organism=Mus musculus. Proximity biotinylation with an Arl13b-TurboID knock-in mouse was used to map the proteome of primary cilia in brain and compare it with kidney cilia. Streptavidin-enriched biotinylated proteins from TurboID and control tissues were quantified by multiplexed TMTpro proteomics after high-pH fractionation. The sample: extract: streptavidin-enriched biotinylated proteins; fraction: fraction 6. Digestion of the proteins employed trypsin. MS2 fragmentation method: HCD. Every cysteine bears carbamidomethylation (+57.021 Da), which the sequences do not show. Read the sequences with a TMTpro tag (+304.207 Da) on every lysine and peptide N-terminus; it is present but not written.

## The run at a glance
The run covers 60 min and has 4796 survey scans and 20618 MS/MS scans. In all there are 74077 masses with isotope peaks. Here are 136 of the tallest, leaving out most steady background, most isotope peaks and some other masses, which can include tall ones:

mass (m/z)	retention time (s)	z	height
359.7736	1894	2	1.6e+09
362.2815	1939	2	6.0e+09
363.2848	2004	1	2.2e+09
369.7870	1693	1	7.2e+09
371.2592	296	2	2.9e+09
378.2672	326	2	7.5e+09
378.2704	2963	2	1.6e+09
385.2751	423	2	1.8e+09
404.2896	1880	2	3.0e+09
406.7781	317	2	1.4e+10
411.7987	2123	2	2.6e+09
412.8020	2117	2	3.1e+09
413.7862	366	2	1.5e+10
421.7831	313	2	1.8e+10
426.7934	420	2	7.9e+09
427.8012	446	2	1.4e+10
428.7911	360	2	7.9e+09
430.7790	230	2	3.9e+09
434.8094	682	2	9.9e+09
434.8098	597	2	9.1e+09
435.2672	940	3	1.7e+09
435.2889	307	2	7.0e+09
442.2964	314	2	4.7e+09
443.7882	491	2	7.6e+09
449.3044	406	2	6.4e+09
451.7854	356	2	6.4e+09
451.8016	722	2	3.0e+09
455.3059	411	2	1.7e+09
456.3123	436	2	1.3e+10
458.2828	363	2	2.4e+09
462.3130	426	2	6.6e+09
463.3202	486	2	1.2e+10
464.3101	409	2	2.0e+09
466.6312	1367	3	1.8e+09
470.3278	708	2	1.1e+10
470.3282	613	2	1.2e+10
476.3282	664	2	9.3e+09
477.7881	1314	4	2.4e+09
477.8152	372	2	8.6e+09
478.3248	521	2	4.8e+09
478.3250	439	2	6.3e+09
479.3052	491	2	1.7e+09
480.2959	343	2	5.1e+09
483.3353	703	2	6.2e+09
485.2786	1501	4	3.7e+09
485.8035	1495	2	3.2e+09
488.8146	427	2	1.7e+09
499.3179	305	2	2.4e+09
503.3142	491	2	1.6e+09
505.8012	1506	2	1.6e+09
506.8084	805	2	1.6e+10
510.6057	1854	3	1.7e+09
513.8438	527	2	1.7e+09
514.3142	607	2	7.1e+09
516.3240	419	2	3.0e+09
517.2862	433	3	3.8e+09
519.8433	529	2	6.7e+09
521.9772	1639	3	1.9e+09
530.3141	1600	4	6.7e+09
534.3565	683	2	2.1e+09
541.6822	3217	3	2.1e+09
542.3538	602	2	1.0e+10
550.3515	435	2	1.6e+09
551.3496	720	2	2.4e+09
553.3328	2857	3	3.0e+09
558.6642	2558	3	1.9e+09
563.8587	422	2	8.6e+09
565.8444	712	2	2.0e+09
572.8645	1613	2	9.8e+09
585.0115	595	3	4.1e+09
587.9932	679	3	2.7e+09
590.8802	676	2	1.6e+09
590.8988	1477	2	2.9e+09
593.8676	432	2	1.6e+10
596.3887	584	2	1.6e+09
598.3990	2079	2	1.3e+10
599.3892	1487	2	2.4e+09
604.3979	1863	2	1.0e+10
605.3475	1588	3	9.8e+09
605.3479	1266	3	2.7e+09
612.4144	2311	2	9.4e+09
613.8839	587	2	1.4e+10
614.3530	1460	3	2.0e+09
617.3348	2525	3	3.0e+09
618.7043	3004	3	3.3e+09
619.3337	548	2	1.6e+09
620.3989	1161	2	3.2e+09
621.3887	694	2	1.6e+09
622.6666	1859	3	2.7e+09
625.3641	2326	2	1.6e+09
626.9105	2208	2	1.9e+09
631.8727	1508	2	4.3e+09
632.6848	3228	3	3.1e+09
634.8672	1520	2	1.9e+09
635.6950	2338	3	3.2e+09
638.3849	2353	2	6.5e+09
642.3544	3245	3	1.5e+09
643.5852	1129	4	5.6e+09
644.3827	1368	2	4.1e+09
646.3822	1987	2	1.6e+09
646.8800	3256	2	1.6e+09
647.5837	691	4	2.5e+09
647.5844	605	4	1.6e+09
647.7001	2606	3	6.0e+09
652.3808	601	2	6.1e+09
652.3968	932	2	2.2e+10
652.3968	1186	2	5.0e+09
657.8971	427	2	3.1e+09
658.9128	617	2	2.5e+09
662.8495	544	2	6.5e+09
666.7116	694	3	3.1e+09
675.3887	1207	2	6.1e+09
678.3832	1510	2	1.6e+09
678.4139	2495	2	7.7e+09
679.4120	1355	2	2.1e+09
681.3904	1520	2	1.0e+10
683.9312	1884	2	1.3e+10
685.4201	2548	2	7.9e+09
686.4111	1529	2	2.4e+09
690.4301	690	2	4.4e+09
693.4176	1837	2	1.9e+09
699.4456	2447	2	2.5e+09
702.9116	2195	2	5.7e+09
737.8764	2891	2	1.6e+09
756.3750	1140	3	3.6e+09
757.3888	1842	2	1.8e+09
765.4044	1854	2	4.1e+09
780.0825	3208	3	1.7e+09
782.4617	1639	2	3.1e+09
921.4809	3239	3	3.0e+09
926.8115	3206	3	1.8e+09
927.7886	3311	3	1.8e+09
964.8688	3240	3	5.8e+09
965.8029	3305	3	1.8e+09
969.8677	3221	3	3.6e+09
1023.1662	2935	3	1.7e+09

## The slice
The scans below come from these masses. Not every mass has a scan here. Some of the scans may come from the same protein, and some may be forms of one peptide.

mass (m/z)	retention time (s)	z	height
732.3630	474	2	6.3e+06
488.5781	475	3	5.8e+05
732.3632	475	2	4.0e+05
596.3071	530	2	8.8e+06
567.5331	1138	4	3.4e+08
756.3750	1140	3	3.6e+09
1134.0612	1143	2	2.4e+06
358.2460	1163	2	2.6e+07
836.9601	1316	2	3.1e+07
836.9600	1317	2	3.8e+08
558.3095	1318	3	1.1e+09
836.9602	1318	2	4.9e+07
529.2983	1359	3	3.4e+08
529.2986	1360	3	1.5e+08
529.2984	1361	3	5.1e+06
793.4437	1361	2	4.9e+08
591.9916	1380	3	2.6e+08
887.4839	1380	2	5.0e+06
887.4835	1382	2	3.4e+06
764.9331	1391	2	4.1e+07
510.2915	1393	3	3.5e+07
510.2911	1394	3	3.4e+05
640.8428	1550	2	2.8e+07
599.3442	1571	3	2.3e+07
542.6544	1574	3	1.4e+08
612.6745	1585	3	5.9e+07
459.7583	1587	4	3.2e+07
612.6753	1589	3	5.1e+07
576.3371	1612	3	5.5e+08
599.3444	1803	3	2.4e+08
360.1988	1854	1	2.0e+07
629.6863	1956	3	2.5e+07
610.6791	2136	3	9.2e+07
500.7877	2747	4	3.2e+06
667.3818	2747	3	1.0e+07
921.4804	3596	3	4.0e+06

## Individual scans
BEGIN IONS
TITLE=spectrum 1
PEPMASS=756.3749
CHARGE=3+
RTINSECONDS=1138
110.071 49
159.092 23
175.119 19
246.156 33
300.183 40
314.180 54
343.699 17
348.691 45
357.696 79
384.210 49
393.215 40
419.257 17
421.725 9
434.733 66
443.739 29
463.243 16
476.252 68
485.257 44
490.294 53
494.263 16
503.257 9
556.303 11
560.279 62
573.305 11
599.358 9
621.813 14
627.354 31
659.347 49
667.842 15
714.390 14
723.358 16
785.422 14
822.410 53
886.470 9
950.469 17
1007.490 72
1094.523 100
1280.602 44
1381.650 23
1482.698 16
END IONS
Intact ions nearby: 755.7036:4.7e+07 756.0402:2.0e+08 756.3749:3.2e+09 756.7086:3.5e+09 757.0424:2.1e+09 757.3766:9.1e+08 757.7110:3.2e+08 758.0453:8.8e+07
Peaks accounted for: 175.119 -> y1 +R; 246.156 -> y2 +A; 503.257 -> y5 +GAE; 560.279 -> y6 +G; 659.347 -> y7 +V; 822.410 -> y8 +Y; 950.469 -> y9 +Q; 1007.490 -> y10 +G; 1094.523 -> y11 +S; 1280.602 -> y12 +W; 1381.650 -> y13 +T; 1482.698 -> y14 +T; 419.257 -> b1 +N; 490.294 -> b2 +A; 627.354 -> b3 +H; 314.180 -> b3++; 714.390 -> b4 +S; 357.696 -> b4++; 785.422 -> b5 +A; 393.215 -> b5++; 886.470 -> b6 +T; 443.739 -> b6++; 494.263 -> b7++ +T; 723.358 -> b11++; 348.691 -> b4-H2O++; 384.210 -> b5-H2O++; 434.733 -> b6-H2O++; 485.257 -> b7-H2O++; 621.813 -> b9-H2O++; 599.358 -> a3; 110.071 -> immonium H; 159.092 -> immonium W
Best match: NAHSATTWSGQYVGGAEAR (secure, 99%)
Source protein: Streptavidin (P22629, Streptomyces avidinii), a common contaminant

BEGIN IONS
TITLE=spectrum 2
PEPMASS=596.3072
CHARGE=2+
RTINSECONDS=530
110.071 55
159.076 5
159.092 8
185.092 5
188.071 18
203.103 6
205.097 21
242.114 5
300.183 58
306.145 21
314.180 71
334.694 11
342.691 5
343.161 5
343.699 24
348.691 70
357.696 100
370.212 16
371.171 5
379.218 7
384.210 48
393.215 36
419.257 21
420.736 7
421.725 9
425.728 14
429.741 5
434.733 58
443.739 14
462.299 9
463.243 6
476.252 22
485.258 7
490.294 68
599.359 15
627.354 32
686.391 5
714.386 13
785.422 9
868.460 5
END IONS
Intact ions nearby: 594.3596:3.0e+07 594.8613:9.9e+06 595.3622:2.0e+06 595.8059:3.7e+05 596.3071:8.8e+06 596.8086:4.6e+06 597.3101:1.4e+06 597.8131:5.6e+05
Against scan 1, this peptide measures about 1075.50 Da lighter. Recurring here: scan 1's b1, b2, b3, b4, b4++, b5, b5++ and b6++. Moved by the same mass: that scan's y12 to 205.097 (y1 here), y13 to 306.145 (y2 here).
Peaks accounted for: 205.097 -> y1 +W; 306.145 -> y2 +T; 419.257 -> b1 +N; 490.294 -> b2 +A; 627.354 -> b3 +H; 714.386 -> b4 +S; 357.696 -> b4++; 785.422 -> b5 +A; 393.215 -> b5++; 443.739 -> b6++ +T; 348.691 -> b4-H2O++; 384.210 -> b5-H2O++; 868.460 -> b6-H2O; 434.733 -> b6-H2O++; 485.258 -> b7-H2O++; 462.299 -> a2; 599.359 -> a3; 686.391 -> a4; 159.076 -> internal SA; 185.092 -> internal TT-H2O; 203.103 -> internal TT; 110.071 -> immonium H; 159.092 -> immonium W
Best match: NAHSATTW (secure, 99%)
Source protein: Streptavidin (P22629, Streptomyces avidinii), a common contaminant

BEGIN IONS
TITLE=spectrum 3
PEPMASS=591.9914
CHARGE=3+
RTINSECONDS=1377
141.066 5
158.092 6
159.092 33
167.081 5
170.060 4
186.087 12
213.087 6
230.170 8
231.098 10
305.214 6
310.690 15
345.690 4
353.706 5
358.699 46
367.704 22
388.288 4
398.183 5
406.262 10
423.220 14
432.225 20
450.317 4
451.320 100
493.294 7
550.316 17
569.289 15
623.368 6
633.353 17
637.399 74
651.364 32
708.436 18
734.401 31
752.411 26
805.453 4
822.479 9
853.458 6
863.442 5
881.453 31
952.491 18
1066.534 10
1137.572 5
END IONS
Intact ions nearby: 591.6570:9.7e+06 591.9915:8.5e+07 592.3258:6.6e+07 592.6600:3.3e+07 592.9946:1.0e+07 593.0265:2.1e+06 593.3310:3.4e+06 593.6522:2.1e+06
Peaks accounted for: 451.320 -> y1 +K; 637.399 -> y2 +W; 708.436 -> y3 +A; 822.479 -> y4 +N; 406.262 -> b1 +T; 493.294 -> b2 +S; 550.316 -> b3 +G; 651.364 -> b4 +T; 752.411 -> b5 +T; 881.453 -> b6 +E; 952.491 -> b7 +A; 1066.534 -> b8 +N; 1137.572 -> b9 +A; 310.690 -> y2-NH3++; 805.453 -> y4-NH3; 633.353 -> b4-H2O; 734.401 -> b5-H2O; 863.442 -> b6-H2O; 623.368 -> a4; 853.458 -> a6; 158.092 -> internal AN-CO; 186.087 -> internal AN; 213.087 -> internal TE-H2O; 231.098 -> internal TE; 159.092 -> immonium W; 305.214 -> tag ion
Best match: TSGTTEANAWK (secure, 99%)
Source protein: Streptavidin (P22629, Streptomyces avidinii), a common contaminant

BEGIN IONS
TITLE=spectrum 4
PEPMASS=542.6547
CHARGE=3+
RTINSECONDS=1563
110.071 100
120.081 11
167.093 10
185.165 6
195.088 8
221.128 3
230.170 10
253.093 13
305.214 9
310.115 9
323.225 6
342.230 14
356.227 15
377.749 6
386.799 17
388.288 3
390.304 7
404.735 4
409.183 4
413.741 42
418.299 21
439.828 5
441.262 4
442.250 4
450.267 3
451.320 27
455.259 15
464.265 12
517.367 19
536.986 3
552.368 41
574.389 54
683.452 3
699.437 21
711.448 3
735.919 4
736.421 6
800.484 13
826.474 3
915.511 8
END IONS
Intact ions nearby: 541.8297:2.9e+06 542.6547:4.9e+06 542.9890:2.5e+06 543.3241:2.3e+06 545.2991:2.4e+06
Peaks accounted for: 451.320 -> y1 +K; 552.368 -> y2 +T; 699.437 -> y3 +F; 800.484 -> y4 +T; 915.511 -> y5 +D; 418.299 -> b1 +L; 517.367 -> b2 +V; 574.389 -> b3 +G; 711.448 -> b4 +H; 356.227 -> b4++; 826.474 -> b5 +D; 413.741 -> b5++; 464.265 -> b6++ +T; 404.735 -> b5-H2O++; 455.259 -> b6-H2O++; 390.304 -> a1; 683.452 -> a4; 167.093 -> internal GH-CO; 195.088 -> internal GH; 253.093 -> internal HD; 310.115 -> internal GHD; 409.183 -> internal VGHD; 110.071 -> immonium H; 120.081 -> immonium F; 305.214 -> tag ion
Best match: LVGHDTFTK (secure, 99%)
Source protein: Streptavidin (P22629, Streptomyces avidinii), a common contaminant

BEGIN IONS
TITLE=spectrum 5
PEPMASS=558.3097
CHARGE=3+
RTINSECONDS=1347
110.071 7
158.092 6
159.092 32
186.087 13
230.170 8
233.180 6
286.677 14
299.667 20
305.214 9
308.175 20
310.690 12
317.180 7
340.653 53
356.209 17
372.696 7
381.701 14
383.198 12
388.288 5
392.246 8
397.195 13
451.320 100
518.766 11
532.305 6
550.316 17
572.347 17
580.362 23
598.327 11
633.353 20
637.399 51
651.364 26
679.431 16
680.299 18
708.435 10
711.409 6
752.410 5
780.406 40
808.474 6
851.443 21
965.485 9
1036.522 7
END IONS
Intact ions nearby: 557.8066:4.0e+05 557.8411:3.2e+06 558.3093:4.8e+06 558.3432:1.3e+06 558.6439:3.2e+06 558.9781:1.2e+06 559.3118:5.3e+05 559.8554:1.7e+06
Against scan 3, this peptide measures about 101.05 Da lighter. Recurring here: that scan's y1, y2 and y3. Moved by the same mass: scan 3's b2 to 392.246 (b1 here), b4 to 550.316 (b3 here), b5 to 651.364 (b4 here), b6 to 780.406 (b5 here), b7 to 851.443 (b6 here).
Peaks accounted for: 451.320 -> y1 +K; 637.399 -> y2 +W; 708.435 -> y3 +A; 392.246 -> b1 +S; 550.316 -> b3 +GT; 651.364 -> b4 +T; 780.406 -> b5 +E; 851.443 -> b6 +A; 965.485 -> b7 +N; 1036.522 -> b8 +A; 310.690 -> y2-NH3++; 532.305 -> b3-H2O; 633.353 -> b4-H2O; 752.410 -> a5; 158.092 -> internal AN-CO; 186.087 -> internal AN; 159.092 -> immonium W; 305.214 -> tag ion
Best match: SGTTEANAWK (secure, 99%)
Source protein: Streptavidin (P22629, Streptomyces avidinii), a common contaminant

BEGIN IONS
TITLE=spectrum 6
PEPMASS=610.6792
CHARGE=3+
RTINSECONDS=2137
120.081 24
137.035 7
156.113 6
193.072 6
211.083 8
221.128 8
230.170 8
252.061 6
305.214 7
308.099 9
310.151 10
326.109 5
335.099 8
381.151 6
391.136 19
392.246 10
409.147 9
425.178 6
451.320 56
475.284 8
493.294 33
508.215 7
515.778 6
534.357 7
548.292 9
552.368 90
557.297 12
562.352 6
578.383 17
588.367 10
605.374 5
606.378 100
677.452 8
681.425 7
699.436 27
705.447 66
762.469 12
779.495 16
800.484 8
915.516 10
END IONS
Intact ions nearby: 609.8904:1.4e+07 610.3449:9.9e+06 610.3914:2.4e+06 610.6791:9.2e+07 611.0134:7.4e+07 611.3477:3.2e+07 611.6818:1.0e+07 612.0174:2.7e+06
Against scan 4, the neutral mass is about 204.07 Da heavier. Recurring here: scan 4's y1, y2, y3 and y4. Moved by the same mass, divided by the ion's charge: that scan's b4 to 915.516 (b6 here), b5++ to 515.778 (b7++ here).
Peaks accounted for: 451.320 -> y1 +K; 552.368 -> y2 +T; 699.436 -> y3 +F; 800.484 -> y4 +T; 392.246 -> b1 +S; 493.294 -> b2 +T; 606.378 -> b3 +L; 705.447 -> b4 +V; 762.469 -> b5 +G; 915.516 -> b6 +H[+15.9949]; 515.778 -> b7++ +D; 534.357 -> y2-H2O; 681.425 -> y3-H2O; 475.284 -> b2-H2O; 588.367 -> b3-H2O; 557.297 -> b8-H2O++; 578.383 -> a3; 677.452 -> a4; 211.083 -> internal GH[+15.9949]; 310.151 -> internal VGH[+15.9949]; 326.109 -> internal GH[+15.9949]D; 425.178 -> internal VGH[+15.9949]D; 120.081 -> immonium F; 305.214 -> tag ion
Best match: STLVGH[+15.9949]DTFTK (probable, 90%)
Source protein: Streptavidin (P22629, Streptomyces avidinii), a common contaminant

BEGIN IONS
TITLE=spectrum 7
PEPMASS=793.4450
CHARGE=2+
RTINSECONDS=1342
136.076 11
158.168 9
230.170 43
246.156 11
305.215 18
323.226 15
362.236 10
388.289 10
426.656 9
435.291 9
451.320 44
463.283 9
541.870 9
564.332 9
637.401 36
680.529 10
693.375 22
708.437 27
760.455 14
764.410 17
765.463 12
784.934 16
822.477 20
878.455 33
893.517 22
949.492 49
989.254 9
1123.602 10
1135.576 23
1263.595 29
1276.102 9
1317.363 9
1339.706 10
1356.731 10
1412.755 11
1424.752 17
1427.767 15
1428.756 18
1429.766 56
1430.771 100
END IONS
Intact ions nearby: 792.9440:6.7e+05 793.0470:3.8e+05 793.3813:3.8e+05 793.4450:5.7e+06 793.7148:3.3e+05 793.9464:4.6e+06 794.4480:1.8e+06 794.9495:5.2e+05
Relative to scan 5, this peptide measures about 87.03 Da lighter. Recurring here: scan 5's y1, y2 and y3. Shifted by that mass: scan 5's b3 to 463.283 (b2 here), b4 to 564.332 (b3 here), b5 to 693.375 (b4 here), b6 to 764.410 (b5 here), b7 to 878.455 (b6 here).
Peaks accounted for: 451.320 -> y1 +K; 637.401 -> y2 +W; 708.437 -> y3 +A; 822.477 -> y4 +N; 893.517 -> y5 +A; 1123.602 -> y7 +TE; 362.236 -> b1 +G; 463.283 -> b2 +T; 564.332 -> b3 +T; 693.375 -> b4 +E; 764.410 -> b5 +A; 878.455 -> b6 +N; 949.492 -> b7 +A; 1135.576 -> b8 +W; 435.291 -> a2; 784.934 -> precursor-NH3++; 305.215 -> tag ion
Best match: GTTEANAWK (secure, 99%)
Source protein: Streptavidin (P22629, Streptomyces avidinii), a common contaminant

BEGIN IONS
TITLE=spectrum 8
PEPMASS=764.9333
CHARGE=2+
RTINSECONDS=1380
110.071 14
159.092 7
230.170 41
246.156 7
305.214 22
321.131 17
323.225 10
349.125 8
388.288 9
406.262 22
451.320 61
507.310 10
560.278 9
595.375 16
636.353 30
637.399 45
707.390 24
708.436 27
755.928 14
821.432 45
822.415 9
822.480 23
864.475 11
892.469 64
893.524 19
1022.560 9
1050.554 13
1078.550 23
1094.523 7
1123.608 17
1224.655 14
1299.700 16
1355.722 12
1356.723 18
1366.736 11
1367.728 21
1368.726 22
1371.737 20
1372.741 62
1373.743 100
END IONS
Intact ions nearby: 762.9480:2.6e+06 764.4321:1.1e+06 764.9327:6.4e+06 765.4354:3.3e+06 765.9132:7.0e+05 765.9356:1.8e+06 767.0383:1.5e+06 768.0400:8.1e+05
Compared with scan 7, this peptide measures about 57.02 Da lighter. Shared peaks include scan 7's y1, y2, y3, y4, y5 and y7. Moved by the same mass: that scan's b2 to 406.262 (b1 here), b3 to 507.310 (b2 here), b4 to 636.353 (b3 here), b5 to 707.390 (b4 here), b6 to 821.432 (b5 here).
Peaks accounted for: 451.320 -> y1 +K; 637.399 -> y2 +W; 708.436 -> y3 +A; 822.480 -> y4 +N; 893.524 -> y5 +A; 1022.560 -> y6 +E; 1123.608 -> y7 +T; 406.262 -> b1 +T; 507.310 -> b2 +T; 636.353 -> b3 +E; 707.390 -> b4 +A; 821.432 -> b5 +N; 892.469 -> b6 +A; 1078.550 -> b7 +W; 864.475 -> a6; 1050.554 -> a7; 755.928 -> precursor-H2O++; 159.092 -> immonium W; 305.214 -> tag ion
Best match: TTEANAWK (secure, 99%)
Source protein: Streptavidin (P22629, Streptomyces avidinii), a common contaminant

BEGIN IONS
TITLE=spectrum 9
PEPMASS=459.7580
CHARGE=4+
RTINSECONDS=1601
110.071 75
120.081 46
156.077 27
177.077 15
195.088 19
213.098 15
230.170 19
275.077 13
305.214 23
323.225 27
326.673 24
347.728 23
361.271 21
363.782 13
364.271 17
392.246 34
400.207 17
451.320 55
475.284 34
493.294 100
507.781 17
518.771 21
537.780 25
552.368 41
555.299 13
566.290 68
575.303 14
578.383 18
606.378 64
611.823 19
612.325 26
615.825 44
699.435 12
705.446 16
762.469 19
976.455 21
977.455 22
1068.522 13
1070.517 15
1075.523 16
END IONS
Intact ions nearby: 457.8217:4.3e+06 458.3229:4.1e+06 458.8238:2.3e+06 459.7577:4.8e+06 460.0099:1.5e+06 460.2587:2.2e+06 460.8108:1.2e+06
Compared with scan 6, this peptide measures about 5.99 Da heavier. The peaks in common include scan 6's b1, b2, b3, b4, b5, y1, y2 and y3. Moved by the same mass, divided by the ion's charge: scan 6's b7++ to 518.771.
Peaks accounted for: 451.320 -> y1 +K; 552.368 -> y2 +T; 699.435 -> y3 +F; 537.780 -> y6++ +HD[+21.9819]T; 566.290 -> y7++ +G; 615.825 -> y8++ +V; 392.246 -> b1 +S; 493.294 -> b2 +T; 606.378 -> b3 +L; 705.446 -> b4 +V; 762.469 -> b5 +G; 518.771 -> b7++ +HD[+21.9819]; 475.284 -> b2-H2O; 578.383 -> a3; 195.088 -> internal GH; 275.077 -> internal HD[+21.9819]; 110.071 -> immonium H; 120.081 -> immonium F; 305.214 -> tag ion
Best match: STLVGHDTFTK, carrying a sodium ion in place of a proton (+21.982 Da) at an undetermined site (probable, 90%)
Source protein: Streptavidin (P22629, Streptomyces avidinii), a common contaminant

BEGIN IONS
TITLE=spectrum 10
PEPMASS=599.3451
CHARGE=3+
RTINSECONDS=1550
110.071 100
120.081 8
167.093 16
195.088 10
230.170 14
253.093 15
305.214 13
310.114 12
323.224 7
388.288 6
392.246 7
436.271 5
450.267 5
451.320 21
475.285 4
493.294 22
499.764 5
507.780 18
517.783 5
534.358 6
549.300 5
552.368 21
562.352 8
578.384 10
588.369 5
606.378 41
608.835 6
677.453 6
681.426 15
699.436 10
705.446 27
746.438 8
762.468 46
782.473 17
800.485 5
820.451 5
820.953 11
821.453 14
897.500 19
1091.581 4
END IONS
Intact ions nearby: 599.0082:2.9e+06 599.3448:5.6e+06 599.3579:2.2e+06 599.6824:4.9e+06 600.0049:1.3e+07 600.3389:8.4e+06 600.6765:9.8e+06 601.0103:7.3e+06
Peaks accounted for: -
Best match: unidentified

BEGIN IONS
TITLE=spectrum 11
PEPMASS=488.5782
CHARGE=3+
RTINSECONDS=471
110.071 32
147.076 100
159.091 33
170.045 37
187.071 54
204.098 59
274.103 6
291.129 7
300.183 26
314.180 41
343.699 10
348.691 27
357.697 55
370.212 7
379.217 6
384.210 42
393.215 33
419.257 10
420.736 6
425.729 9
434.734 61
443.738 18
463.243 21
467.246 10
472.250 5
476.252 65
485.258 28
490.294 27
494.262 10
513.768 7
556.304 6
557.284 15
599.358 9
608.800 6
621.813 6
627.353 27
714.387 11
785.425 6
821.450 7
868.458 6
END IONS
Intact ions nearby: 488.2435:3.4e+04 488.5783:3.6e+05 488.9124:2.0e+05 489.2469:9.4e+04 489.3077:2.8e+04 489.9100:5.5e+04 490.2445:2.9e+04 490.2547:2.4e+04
Against scan 2, this peptide measures about 272.11 Da heavier. The peaks in common include scan 2's b1, b2, b3, b4, b4++, b5, b5++ and b6++.
Peaks accounted for: 147.076 -> y1 +Q; 204.098 -> y2 +G; 291.129 -> y3 +S; 419.257 -> b1 +N; 490.294 -> b2 +A; 627.353 -> b3 +H; 314.180 -> b3++; 714.387 -> b4 +S; 357.697 -> b4++; 785.425 -> b5 +A; 393.215 -> b5++; 443.738 -> b6++ +T; 494.262 -> b7++ +T; 187.071 -> y2-NH3; 274.103 -> y3-NH3; 348.691 -> b4-H2O++; 384.210 -> b5-H2O++; 868.458 -> b6-H2O; 434.734 -> b6-H2O++; 485.258 -> b7-H2O++; 621.813 -> b9-H2O++; 599.358 -> a3; 110.071 -> immonium H; 159.091 -> immonium W
Best match: NAHSATTWSGQ (secure, 99%)
Source protein: Streptavidin (P22629, Streptomyces avidinii), a common contaminant

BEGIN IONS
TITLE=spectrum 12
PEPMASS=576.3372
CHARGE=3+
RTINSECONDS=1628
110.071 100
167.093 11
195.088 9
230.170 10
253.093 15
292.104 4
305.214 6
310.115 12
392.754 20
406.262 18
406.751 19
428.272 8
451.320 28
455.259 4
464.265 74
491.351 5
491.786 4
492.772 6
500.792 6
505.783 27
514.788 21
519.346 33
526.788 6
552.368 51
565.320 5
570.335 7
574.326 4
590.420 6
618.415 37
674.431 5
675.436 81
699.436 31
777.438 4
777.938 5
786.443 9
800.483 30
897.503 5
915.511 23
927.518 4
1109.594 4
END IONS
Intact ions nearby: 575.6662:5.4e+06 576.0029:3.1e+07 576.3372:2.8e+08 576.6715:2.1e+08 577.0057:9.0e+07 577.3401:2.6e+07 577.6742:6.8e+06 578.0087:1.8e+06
Against scan 4, the neutral mass is about 101.05 Da heavier. Shared peaks include that scan's y1, y2, y3, y4 and y5. Shifted by that mass, divided by the ion's charge: scan 4's b1 to 519.346 (b2 here), b2 to 618.415 (b3 here), b3 to 675.436 (b4 here), b4++ to 406.751 (b5++ here), b5 to 927.518 (b6 here).
Peaks accounted for: 451.320 -> y1 +K; 552.368 -> y2 +T; 699.436 -> y3 +F; 800.483 -> y4 +T; 915.511 -> y5 +D; 526.788 -> y6++ +H; 1109.594 -> y7 +G; 406.262 -> b1 +T; 519.346 -> b2 +L; 618.415 -> b3 +V; 675.436 -> b4 +G; 406.751 -> b5++ +H; 927.518 -> b6 +D; 464.265 -> b6++; 514.788 -> b7++ +T; 897.503 -> y5-H2O; 455.259 -> b6-H2O++; 505.783 -> b7-H2O++; 491.351 -> a2; 590.420 -> a3; 570.335 -> precursor-H2O+++; 167.093 -> internal GH-CO; 195.088 -> internal GH; 253.093 -> internal HD; 310.115 -> internal GHD; 110.071 -> immonium H; 305.214 -> tag ion
Best match: TLVGHDTFTK (secure, 99%)
Source protein: Streptavidin (P22629, Streptomyces avidinii), a common contaminant

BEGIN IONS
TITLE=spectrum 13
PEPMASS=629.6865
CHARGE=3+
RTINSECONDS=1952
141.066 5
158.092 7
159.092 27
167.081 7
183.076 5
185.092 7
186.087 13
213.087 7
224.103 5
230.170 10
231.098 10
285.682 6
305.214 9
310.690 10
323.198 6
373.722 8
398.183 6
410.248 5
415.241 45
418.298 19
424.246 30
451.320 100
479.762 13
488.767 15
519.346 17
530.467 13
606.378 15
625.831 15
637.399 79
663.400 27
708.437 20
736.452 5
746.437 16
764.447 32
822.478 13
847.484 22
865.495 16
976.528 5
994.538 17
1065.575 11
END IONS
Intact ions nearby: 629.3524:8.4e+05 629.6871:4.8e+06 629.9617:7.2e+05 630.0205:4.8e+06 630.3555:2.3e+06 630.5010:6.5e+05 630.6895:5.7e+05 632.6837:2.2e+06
Relative to scan 3, the neutral mass is about 113.09 Da heavier. The peaks in common include scan 3's y1, y2, y3 and y4. Moved by the same mass: scan 3's b1 to 519.346 (b2 here), b2 to 606.378 (b3 here), b3 to 663.400 (b4 here), b4 to 764.447 (b5 here), b5 to 865.495 (b6 here).
Peaks accounted for: 451.320 -> y1 +K; 637.399 -> y2 +W; 708.437 -> y3 +A; 822.478 -> y4 +N; 418.298 -> b1 +L; 519.346 -> b2 +T; 606.378 -> b3 +S; 663.400 -> b4 +G; 764.447 -> b5 +T; 865.495 -> b6 +T; 994.538 -> b7 +E; 1065.575 -> b8 +A; 310.690 -> y2-NH3++; 746.437 -> b5-H2O; 847.484 -> b6-H2O; 976.528 -> b7-H2O; 736.452 -> a5; 158.092 -> internal AN-CO; 186.087 -> internal AN; 213.087 -> internal TE-H2O; 231.098 -> internal TE; 159.092 -> immonium W; 305.214 -> tag ion
Best match: LTSGTTEANAWK (secure, 99%)
Source protein: Streptavidin (P22629, Streptomyces avidinii), a common contaminant

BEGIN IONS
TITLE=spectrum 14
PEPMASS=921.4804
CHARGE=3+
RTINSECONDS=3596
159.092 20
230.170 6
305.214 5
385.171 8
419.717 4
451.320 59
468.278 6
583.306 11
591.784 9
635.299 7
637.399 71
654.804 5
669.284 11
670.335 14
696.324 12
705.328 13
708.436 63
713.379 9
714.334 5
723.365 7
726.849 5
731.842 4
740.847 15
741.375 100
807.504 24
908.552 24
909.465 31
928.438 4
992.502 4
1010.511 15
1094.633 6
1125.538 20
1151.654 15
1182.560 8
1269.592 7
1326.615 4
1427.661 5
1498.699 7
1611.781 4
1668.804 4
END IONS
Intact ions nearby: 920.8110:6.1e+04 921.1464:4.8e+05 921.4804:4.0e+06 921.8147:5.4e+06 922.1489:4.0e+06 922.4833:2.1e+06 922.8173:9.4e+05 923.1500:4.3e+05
Peaks accounted for: 451.320 -> y1 +K; 637.399 -> y2 +W; 708.436 -> y3 +A; 807.504 -> y4 +V; 908.552 -> y5 +T; 1094.633 -> y6 +W; 1151.654 -> y7 +G; 468.278 -> b1 +Y; 583.306 -> b2 +D; 670.335 -> b3 +S; 741.375 -> b4 +A; 909.465 -> b6 +PA; 1010.511 -> b7 +T; 1125.538 -> b8 +D; 1182.560 -> b9 +G; 1269.592 -> b10 +S; 1326.615 -> b11 +G; 1427.661 -> b12 +T; 1498.699 -> b13 +A; 1611.781 -> b14 +L; 1668.804 -> b15 +G; 723.365 -> b4-H2O; 992.502 -> b7-H2O; 713.379 -> a4; 385.171 -> internal PATD; 159.092 -> immonium W; 305.214 -> tag ion
Best match: YDSAPATDGSGTALGWTVAWK (secure, 99%)
Source protein: Streptavidin (P22629, Streptomyces avidinii), a common contaminant

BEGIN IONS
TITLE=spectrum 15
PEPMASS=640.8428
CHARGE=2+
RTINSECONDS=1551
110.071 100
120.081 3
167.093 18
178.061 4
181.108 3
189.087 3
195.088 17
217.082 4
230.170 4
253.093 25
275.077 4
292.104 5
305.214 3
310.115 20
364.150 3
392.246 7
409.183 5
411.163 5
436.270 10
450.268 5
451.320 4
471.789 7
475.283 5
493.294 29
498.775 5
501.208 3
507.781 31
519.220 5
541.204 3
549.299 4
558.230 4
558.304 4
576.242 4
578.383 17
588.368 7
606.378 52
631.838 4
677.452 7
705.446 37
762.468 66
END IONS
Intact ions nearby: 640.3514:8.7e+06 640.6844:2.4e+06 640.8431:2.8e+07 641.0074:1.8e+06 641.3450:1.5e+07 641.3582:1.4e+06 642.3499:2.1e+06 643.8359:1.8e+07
Compared with scan 6, the neutral mass is about 549.34 Da lighter. Recurring here: scan 6's b1, b2, b3, b4 and b5.
Peaks accounted for: 519.220 -> y4; 576.242 -> y5 +G; 392.246 -> b1 +S; 493.294 -> b2 +T; 606.378 -> b3 +L; 705.446 -> b4 +V; 762.468 -> b5 +G; 450.268 -> b6++ +H; 507.781 -> b7++ +D; 558.304 -> b8++ +T; 364.150 -> y3-H2O; 501.208 -> y4-H2O; 558.230 -> y5-H2O; 475.283 -> b2-H2O; 588.368 -> b3-H2O; 498.775 -> b7-H2O++; 549.299 -> b8-H2O++; 578.383 -> a3; 677.452 -> a4; 631.838 -> precursor-H2O++; 167.093 -> internal GH-CO; 189.087 -> internal DT-CO; 195.088 -> internal GH; 217.082 -> internal DT; 253.093 -> internal HD; 310.115 -> internal GHD; 409.183 -> internal VGHD; 411.163 -> internal GHDT; 110.071 -> immonium H; 120.081 -> immonium F; 305.214 -> tag ion
Best match: STLVGHDTF (secure, 99%)
Source protein: Streptavidin (P22629, Streptomyces avidinii), a common contaminant

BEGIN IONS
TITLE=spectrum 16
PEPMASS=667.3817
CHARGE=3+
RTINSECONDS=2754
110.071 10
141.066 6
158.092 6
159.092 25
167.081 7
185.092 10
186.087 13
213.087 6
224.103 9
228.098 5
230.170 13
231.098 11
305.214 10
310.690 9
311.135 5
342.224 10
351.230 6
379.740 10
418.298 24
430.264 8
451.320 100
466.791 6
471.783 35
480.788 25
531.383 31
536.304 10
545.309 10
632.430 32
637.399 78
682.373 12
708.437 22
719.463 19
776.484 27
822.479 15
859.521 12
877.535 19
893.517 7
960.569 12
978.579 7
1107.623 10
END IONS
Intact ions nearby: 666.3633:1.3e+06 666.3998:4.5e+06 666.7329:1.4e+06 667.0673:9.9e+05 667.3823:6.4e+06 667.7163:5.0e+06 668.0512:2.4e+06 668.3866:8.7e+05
Against scan 13, this peptide measures about 113.09 Da heavier. Shared peaks include that scan's b1, y1, y2, y3 and y4. Shifted by that mass: scan 13's b2 to 632.430 (b3 here), b3 to 719.463 (b4 here), b4 to 776.484 (b5 here), b5 to 877.535 (b6 here), b6 to 978.579 (b7 here).
Peaks accounted for: 451.320 -> y1 +K; 637.399 -> y2 +W; 708.437 -> y3 +A; 822.479 -> y4 +N; 893.517 -> y5 +A; 418.298 -> b1 +L; 531.383 -> b2 +L; 632.430 -> b3 +T; 719.463 -> b4 +S; 776.484 -> b5 +G; 877.535 -> b6 +T; 978.579 -> b7 +T; 1107.623 -> b8 +E; 310.690 -> y2-NH3++; 859.521 -> b6-H2O; 960.569 -> b7-H2O; 158.092 -> internal AN-CO; 186.087 -> internal AN; 213.087 -> internal TE-H2O; 231.098 -> internal TE; 159.092 -> immonium W; 305.214 -> tag ion
Best match: LLTSGTTEANAWK (secure, 99%)
Source protein: Streptavidin (P22629, Streptomyces avidinii), a common contaminant

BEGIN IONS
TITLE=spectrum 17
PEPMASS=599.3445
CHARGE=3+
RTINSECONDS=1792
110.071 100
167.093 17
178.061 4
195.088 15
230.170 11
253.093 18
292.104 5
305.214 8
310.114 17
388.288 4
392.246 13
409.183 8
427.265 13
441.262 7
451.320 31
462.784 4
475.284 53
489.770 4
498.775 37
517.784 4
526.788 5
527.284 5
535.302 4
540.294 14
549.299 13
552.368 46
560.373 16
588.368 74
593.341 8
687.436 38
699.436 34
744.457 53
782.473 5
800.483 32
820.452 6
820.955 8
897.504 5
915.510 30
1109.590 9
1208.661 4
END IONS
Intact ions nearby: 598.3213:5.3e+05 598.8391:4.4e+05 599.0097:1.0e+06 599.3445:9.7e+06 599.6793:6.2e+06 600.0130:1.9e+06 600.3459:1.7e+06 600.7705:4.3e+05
Compared with scan 6, this peptide measures about 34.00 Da lighter. Recurring here: that scan's b1, y1, y2, y3 and y4. Shifted by that mass, divided by the ion's charge: scan 6's b7++ to 498.775.
Peaks accounted for: 451.320 -> y1 +K; 552.368 -> y2 +T; 699.436 -> y3 +F; 800.483 -> y4 +T; 915.510 -> y5 +D; 526.788 -> y6++ +H; 1109.590 -> y7 +G; 1208.661 -> y8 +V; 392.246 -> b1 +S; 475.284 -> b2 +T[-18.0106]; 588.368 -> b3 +L; 687.436 -> b4 +V; 744.457 -> b5 +G; 441.262 -> b6++ +H; 498.775 -> b7++ +D; 549.299 -> b8++ +T; 782.473 -> y4-H2O; 897.504 -> y5-H2O; 517.784 -> y6-H2O++; 489.770 -> b7-H2O++; 540.294 -> b8-H2O++; 560.373 -> a3; 593.341 -> precursor-H2O+++; 167.093 -> internal GH-CO; 195.088 -> internal GH; 253.093 -> internal HD; 310.114 -> internal GHD; 409.183 -> internal VGHD; 110.071 -> immonium H; 305.214 -> tag ion
Best match: ST[-18.0106]LVGHDTFTK (probable, 85%) / something unlisted (outside chance, 15%)
Source protein: Streptavidin (P22629, Streptomyces avidinii), a common contaminant

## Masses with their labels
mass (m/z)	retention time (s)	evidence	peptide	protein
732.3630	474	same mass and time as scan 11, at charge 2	NAHSATTWSGQ	Streptavidin (P22629) of Streptomyces avidinii, a contaminant
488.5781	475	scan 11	NAHSATTWSGQ	Streptavidin (P22629) of Streptomyces avidinii, a contaminant
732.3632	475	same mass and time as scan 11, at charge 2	NAHSATTWSGQ	Streptavidin (P22629) of Streptomyces avidinii, a contaminant
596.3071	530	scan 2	NAHSATTW	Streptavidin (P22629) of Streptomyces avidinii, a contaminant
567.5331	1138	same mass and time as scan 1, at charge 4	NAHSATTWSGQYVGGAEAR	Streptavidin (P22629) of Streptomyces avidinii, a contaminant
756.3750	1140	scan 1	NAHSATTWSGQYVGGAEAR	Streptavidin (P22629) of Streptomyces avidinii, a contaminant
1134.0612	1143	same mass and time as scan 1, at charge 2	NAHSATTWSGQYVGGAEAR	Streptavidin (P22629) of Streptomyces avidinii, a contaminant
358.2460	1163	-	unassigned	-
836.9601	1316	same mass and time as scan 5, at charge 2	SGTTEANAWK	Streptavidin (P22629) of Streptomyces avidinii, a contaminant
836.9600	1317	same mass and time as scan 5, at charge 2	SGTTEANAWK	Streptavidin (P22629) of Streptomyces avidinii, a contaminant
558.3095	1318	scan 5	SGTTEANAWK	Streptavidin (P22629) of Streptomyces avidinii, a contaminant
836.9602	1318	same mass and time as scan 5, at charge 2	SGTTEANAWK	Streptavidin (P22629) of Streptomyces avidinii, a contaminant
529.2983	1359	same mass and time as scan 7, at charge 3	GTTEANAWK	Streptavidin (P22629) of Streptomyces avidinii, a contaminant
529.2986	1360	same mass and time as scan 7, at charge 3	GTTEANAWK	Streptavidin (P22629) of Streptomyces avidinii, a contaminant
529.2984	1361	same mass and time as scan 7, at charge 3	GTTEANAWK	Streptavidin (P22629) of Streptomyces avidinii, a contaminant
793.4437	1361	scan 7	GTTEANAWK	Streptavidin (P22629) of Streptomyces avidinii, a contaminant
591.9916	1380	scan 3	TSGTTEANAWK	Streptavidin (P22629) of Streptomyces avidinii, a contaminant
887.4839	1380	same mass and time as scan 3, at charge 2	TSGTTEANAWK	Streptavidin (P22629) of Streptomyces avidinii, a contaminant
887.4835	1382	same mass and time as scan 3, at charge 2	TSGTTEANAWK	Streptavidin (P22629) of Streptomyces avidinii, a contaminant
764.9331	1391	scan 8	TTEANAWK	Streptavidin (P22629) of Streptomyces avidinii, a contaminant
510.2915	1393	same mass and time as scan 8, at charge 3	TTEANAWK	Streptavidin (P22629) of Streptomyces avidinii, a contaminant
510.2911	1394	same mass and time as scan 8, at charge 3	TTEANAWK	Streptavidin (P22629) of Streptomyces avidinii, a contaminant
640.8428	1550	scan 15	STLVGHDTF	Streptavidin (P22629) of Streptomyces avidinii, a contaminant
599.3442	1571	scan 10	unassigned	-
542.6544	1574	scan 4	LVGHDTFTK	Streptavidin (P22629) of Streptomyces avidinii, a contaminant
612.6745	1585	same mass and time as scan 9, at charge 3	STLVGHDTFTK, carrying a sodium ion in place of a proton (+21.982 Da) at an undetermined site	Streptavidin (P22629) of Streptomyces avidinii, a contaminant
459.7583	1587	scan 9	STLVGHDTFTK plus a sodium ion in place of a proton (+21.982 Da), site not determined	Streptavidin (P22629) of Streptomyces avidinii, a contaminant
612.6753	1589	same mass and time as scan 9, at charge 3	STLVGHDTFTK plus a sodium ion in place of a proton (+21.982 Da), site not determined	Streptavidin (P22629) of Streptomyces avidinii, a contaminant
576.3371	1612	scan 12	TLVGHDTFTK	Streptavidin (P22629) of Streptomyces avidinii, a contaminant
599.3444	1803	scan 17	ST[-18.0106]LVGHDTFTK	Streptavidin (P22629) of Streptomyces avidinii, a contaminant
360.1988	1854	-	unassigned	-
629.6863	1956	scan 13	LTSGTTEANAWK	Streptavidin (P22629) of Streptomyces avidinii, a contaminant
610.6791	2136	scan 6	STLVGH[+15.9949]DTFTK	Streptavidin (P22629) of Streptomyces avidinii, a contaminant
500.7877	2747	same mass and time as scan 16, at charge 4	LLTSGTTEANAWK	Streptavidin (P22629) of Streptomyces avidinii, a contaminant
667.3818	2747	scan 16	LLTSGTTEANAWK	Streptavidin (P22629) of Streptomyces avidinii, a contaminant
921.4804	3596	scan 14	YDSAPATDGSGTALGWTVAWK	Streptavidin (P22629) of Streptomyces avidinii, a contaminant

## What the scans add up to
- Scans 1, 2, 3, 4, 5, 6, 7, 8, 9, 11, 12, 13, 14, 15, 16 and 17: 14 peptides of Streptavidin (P22629, Streptomyces avidinii), a common contaminant. These scans cover residues 84-104, 109-127 and 133-156 of its 183 residues.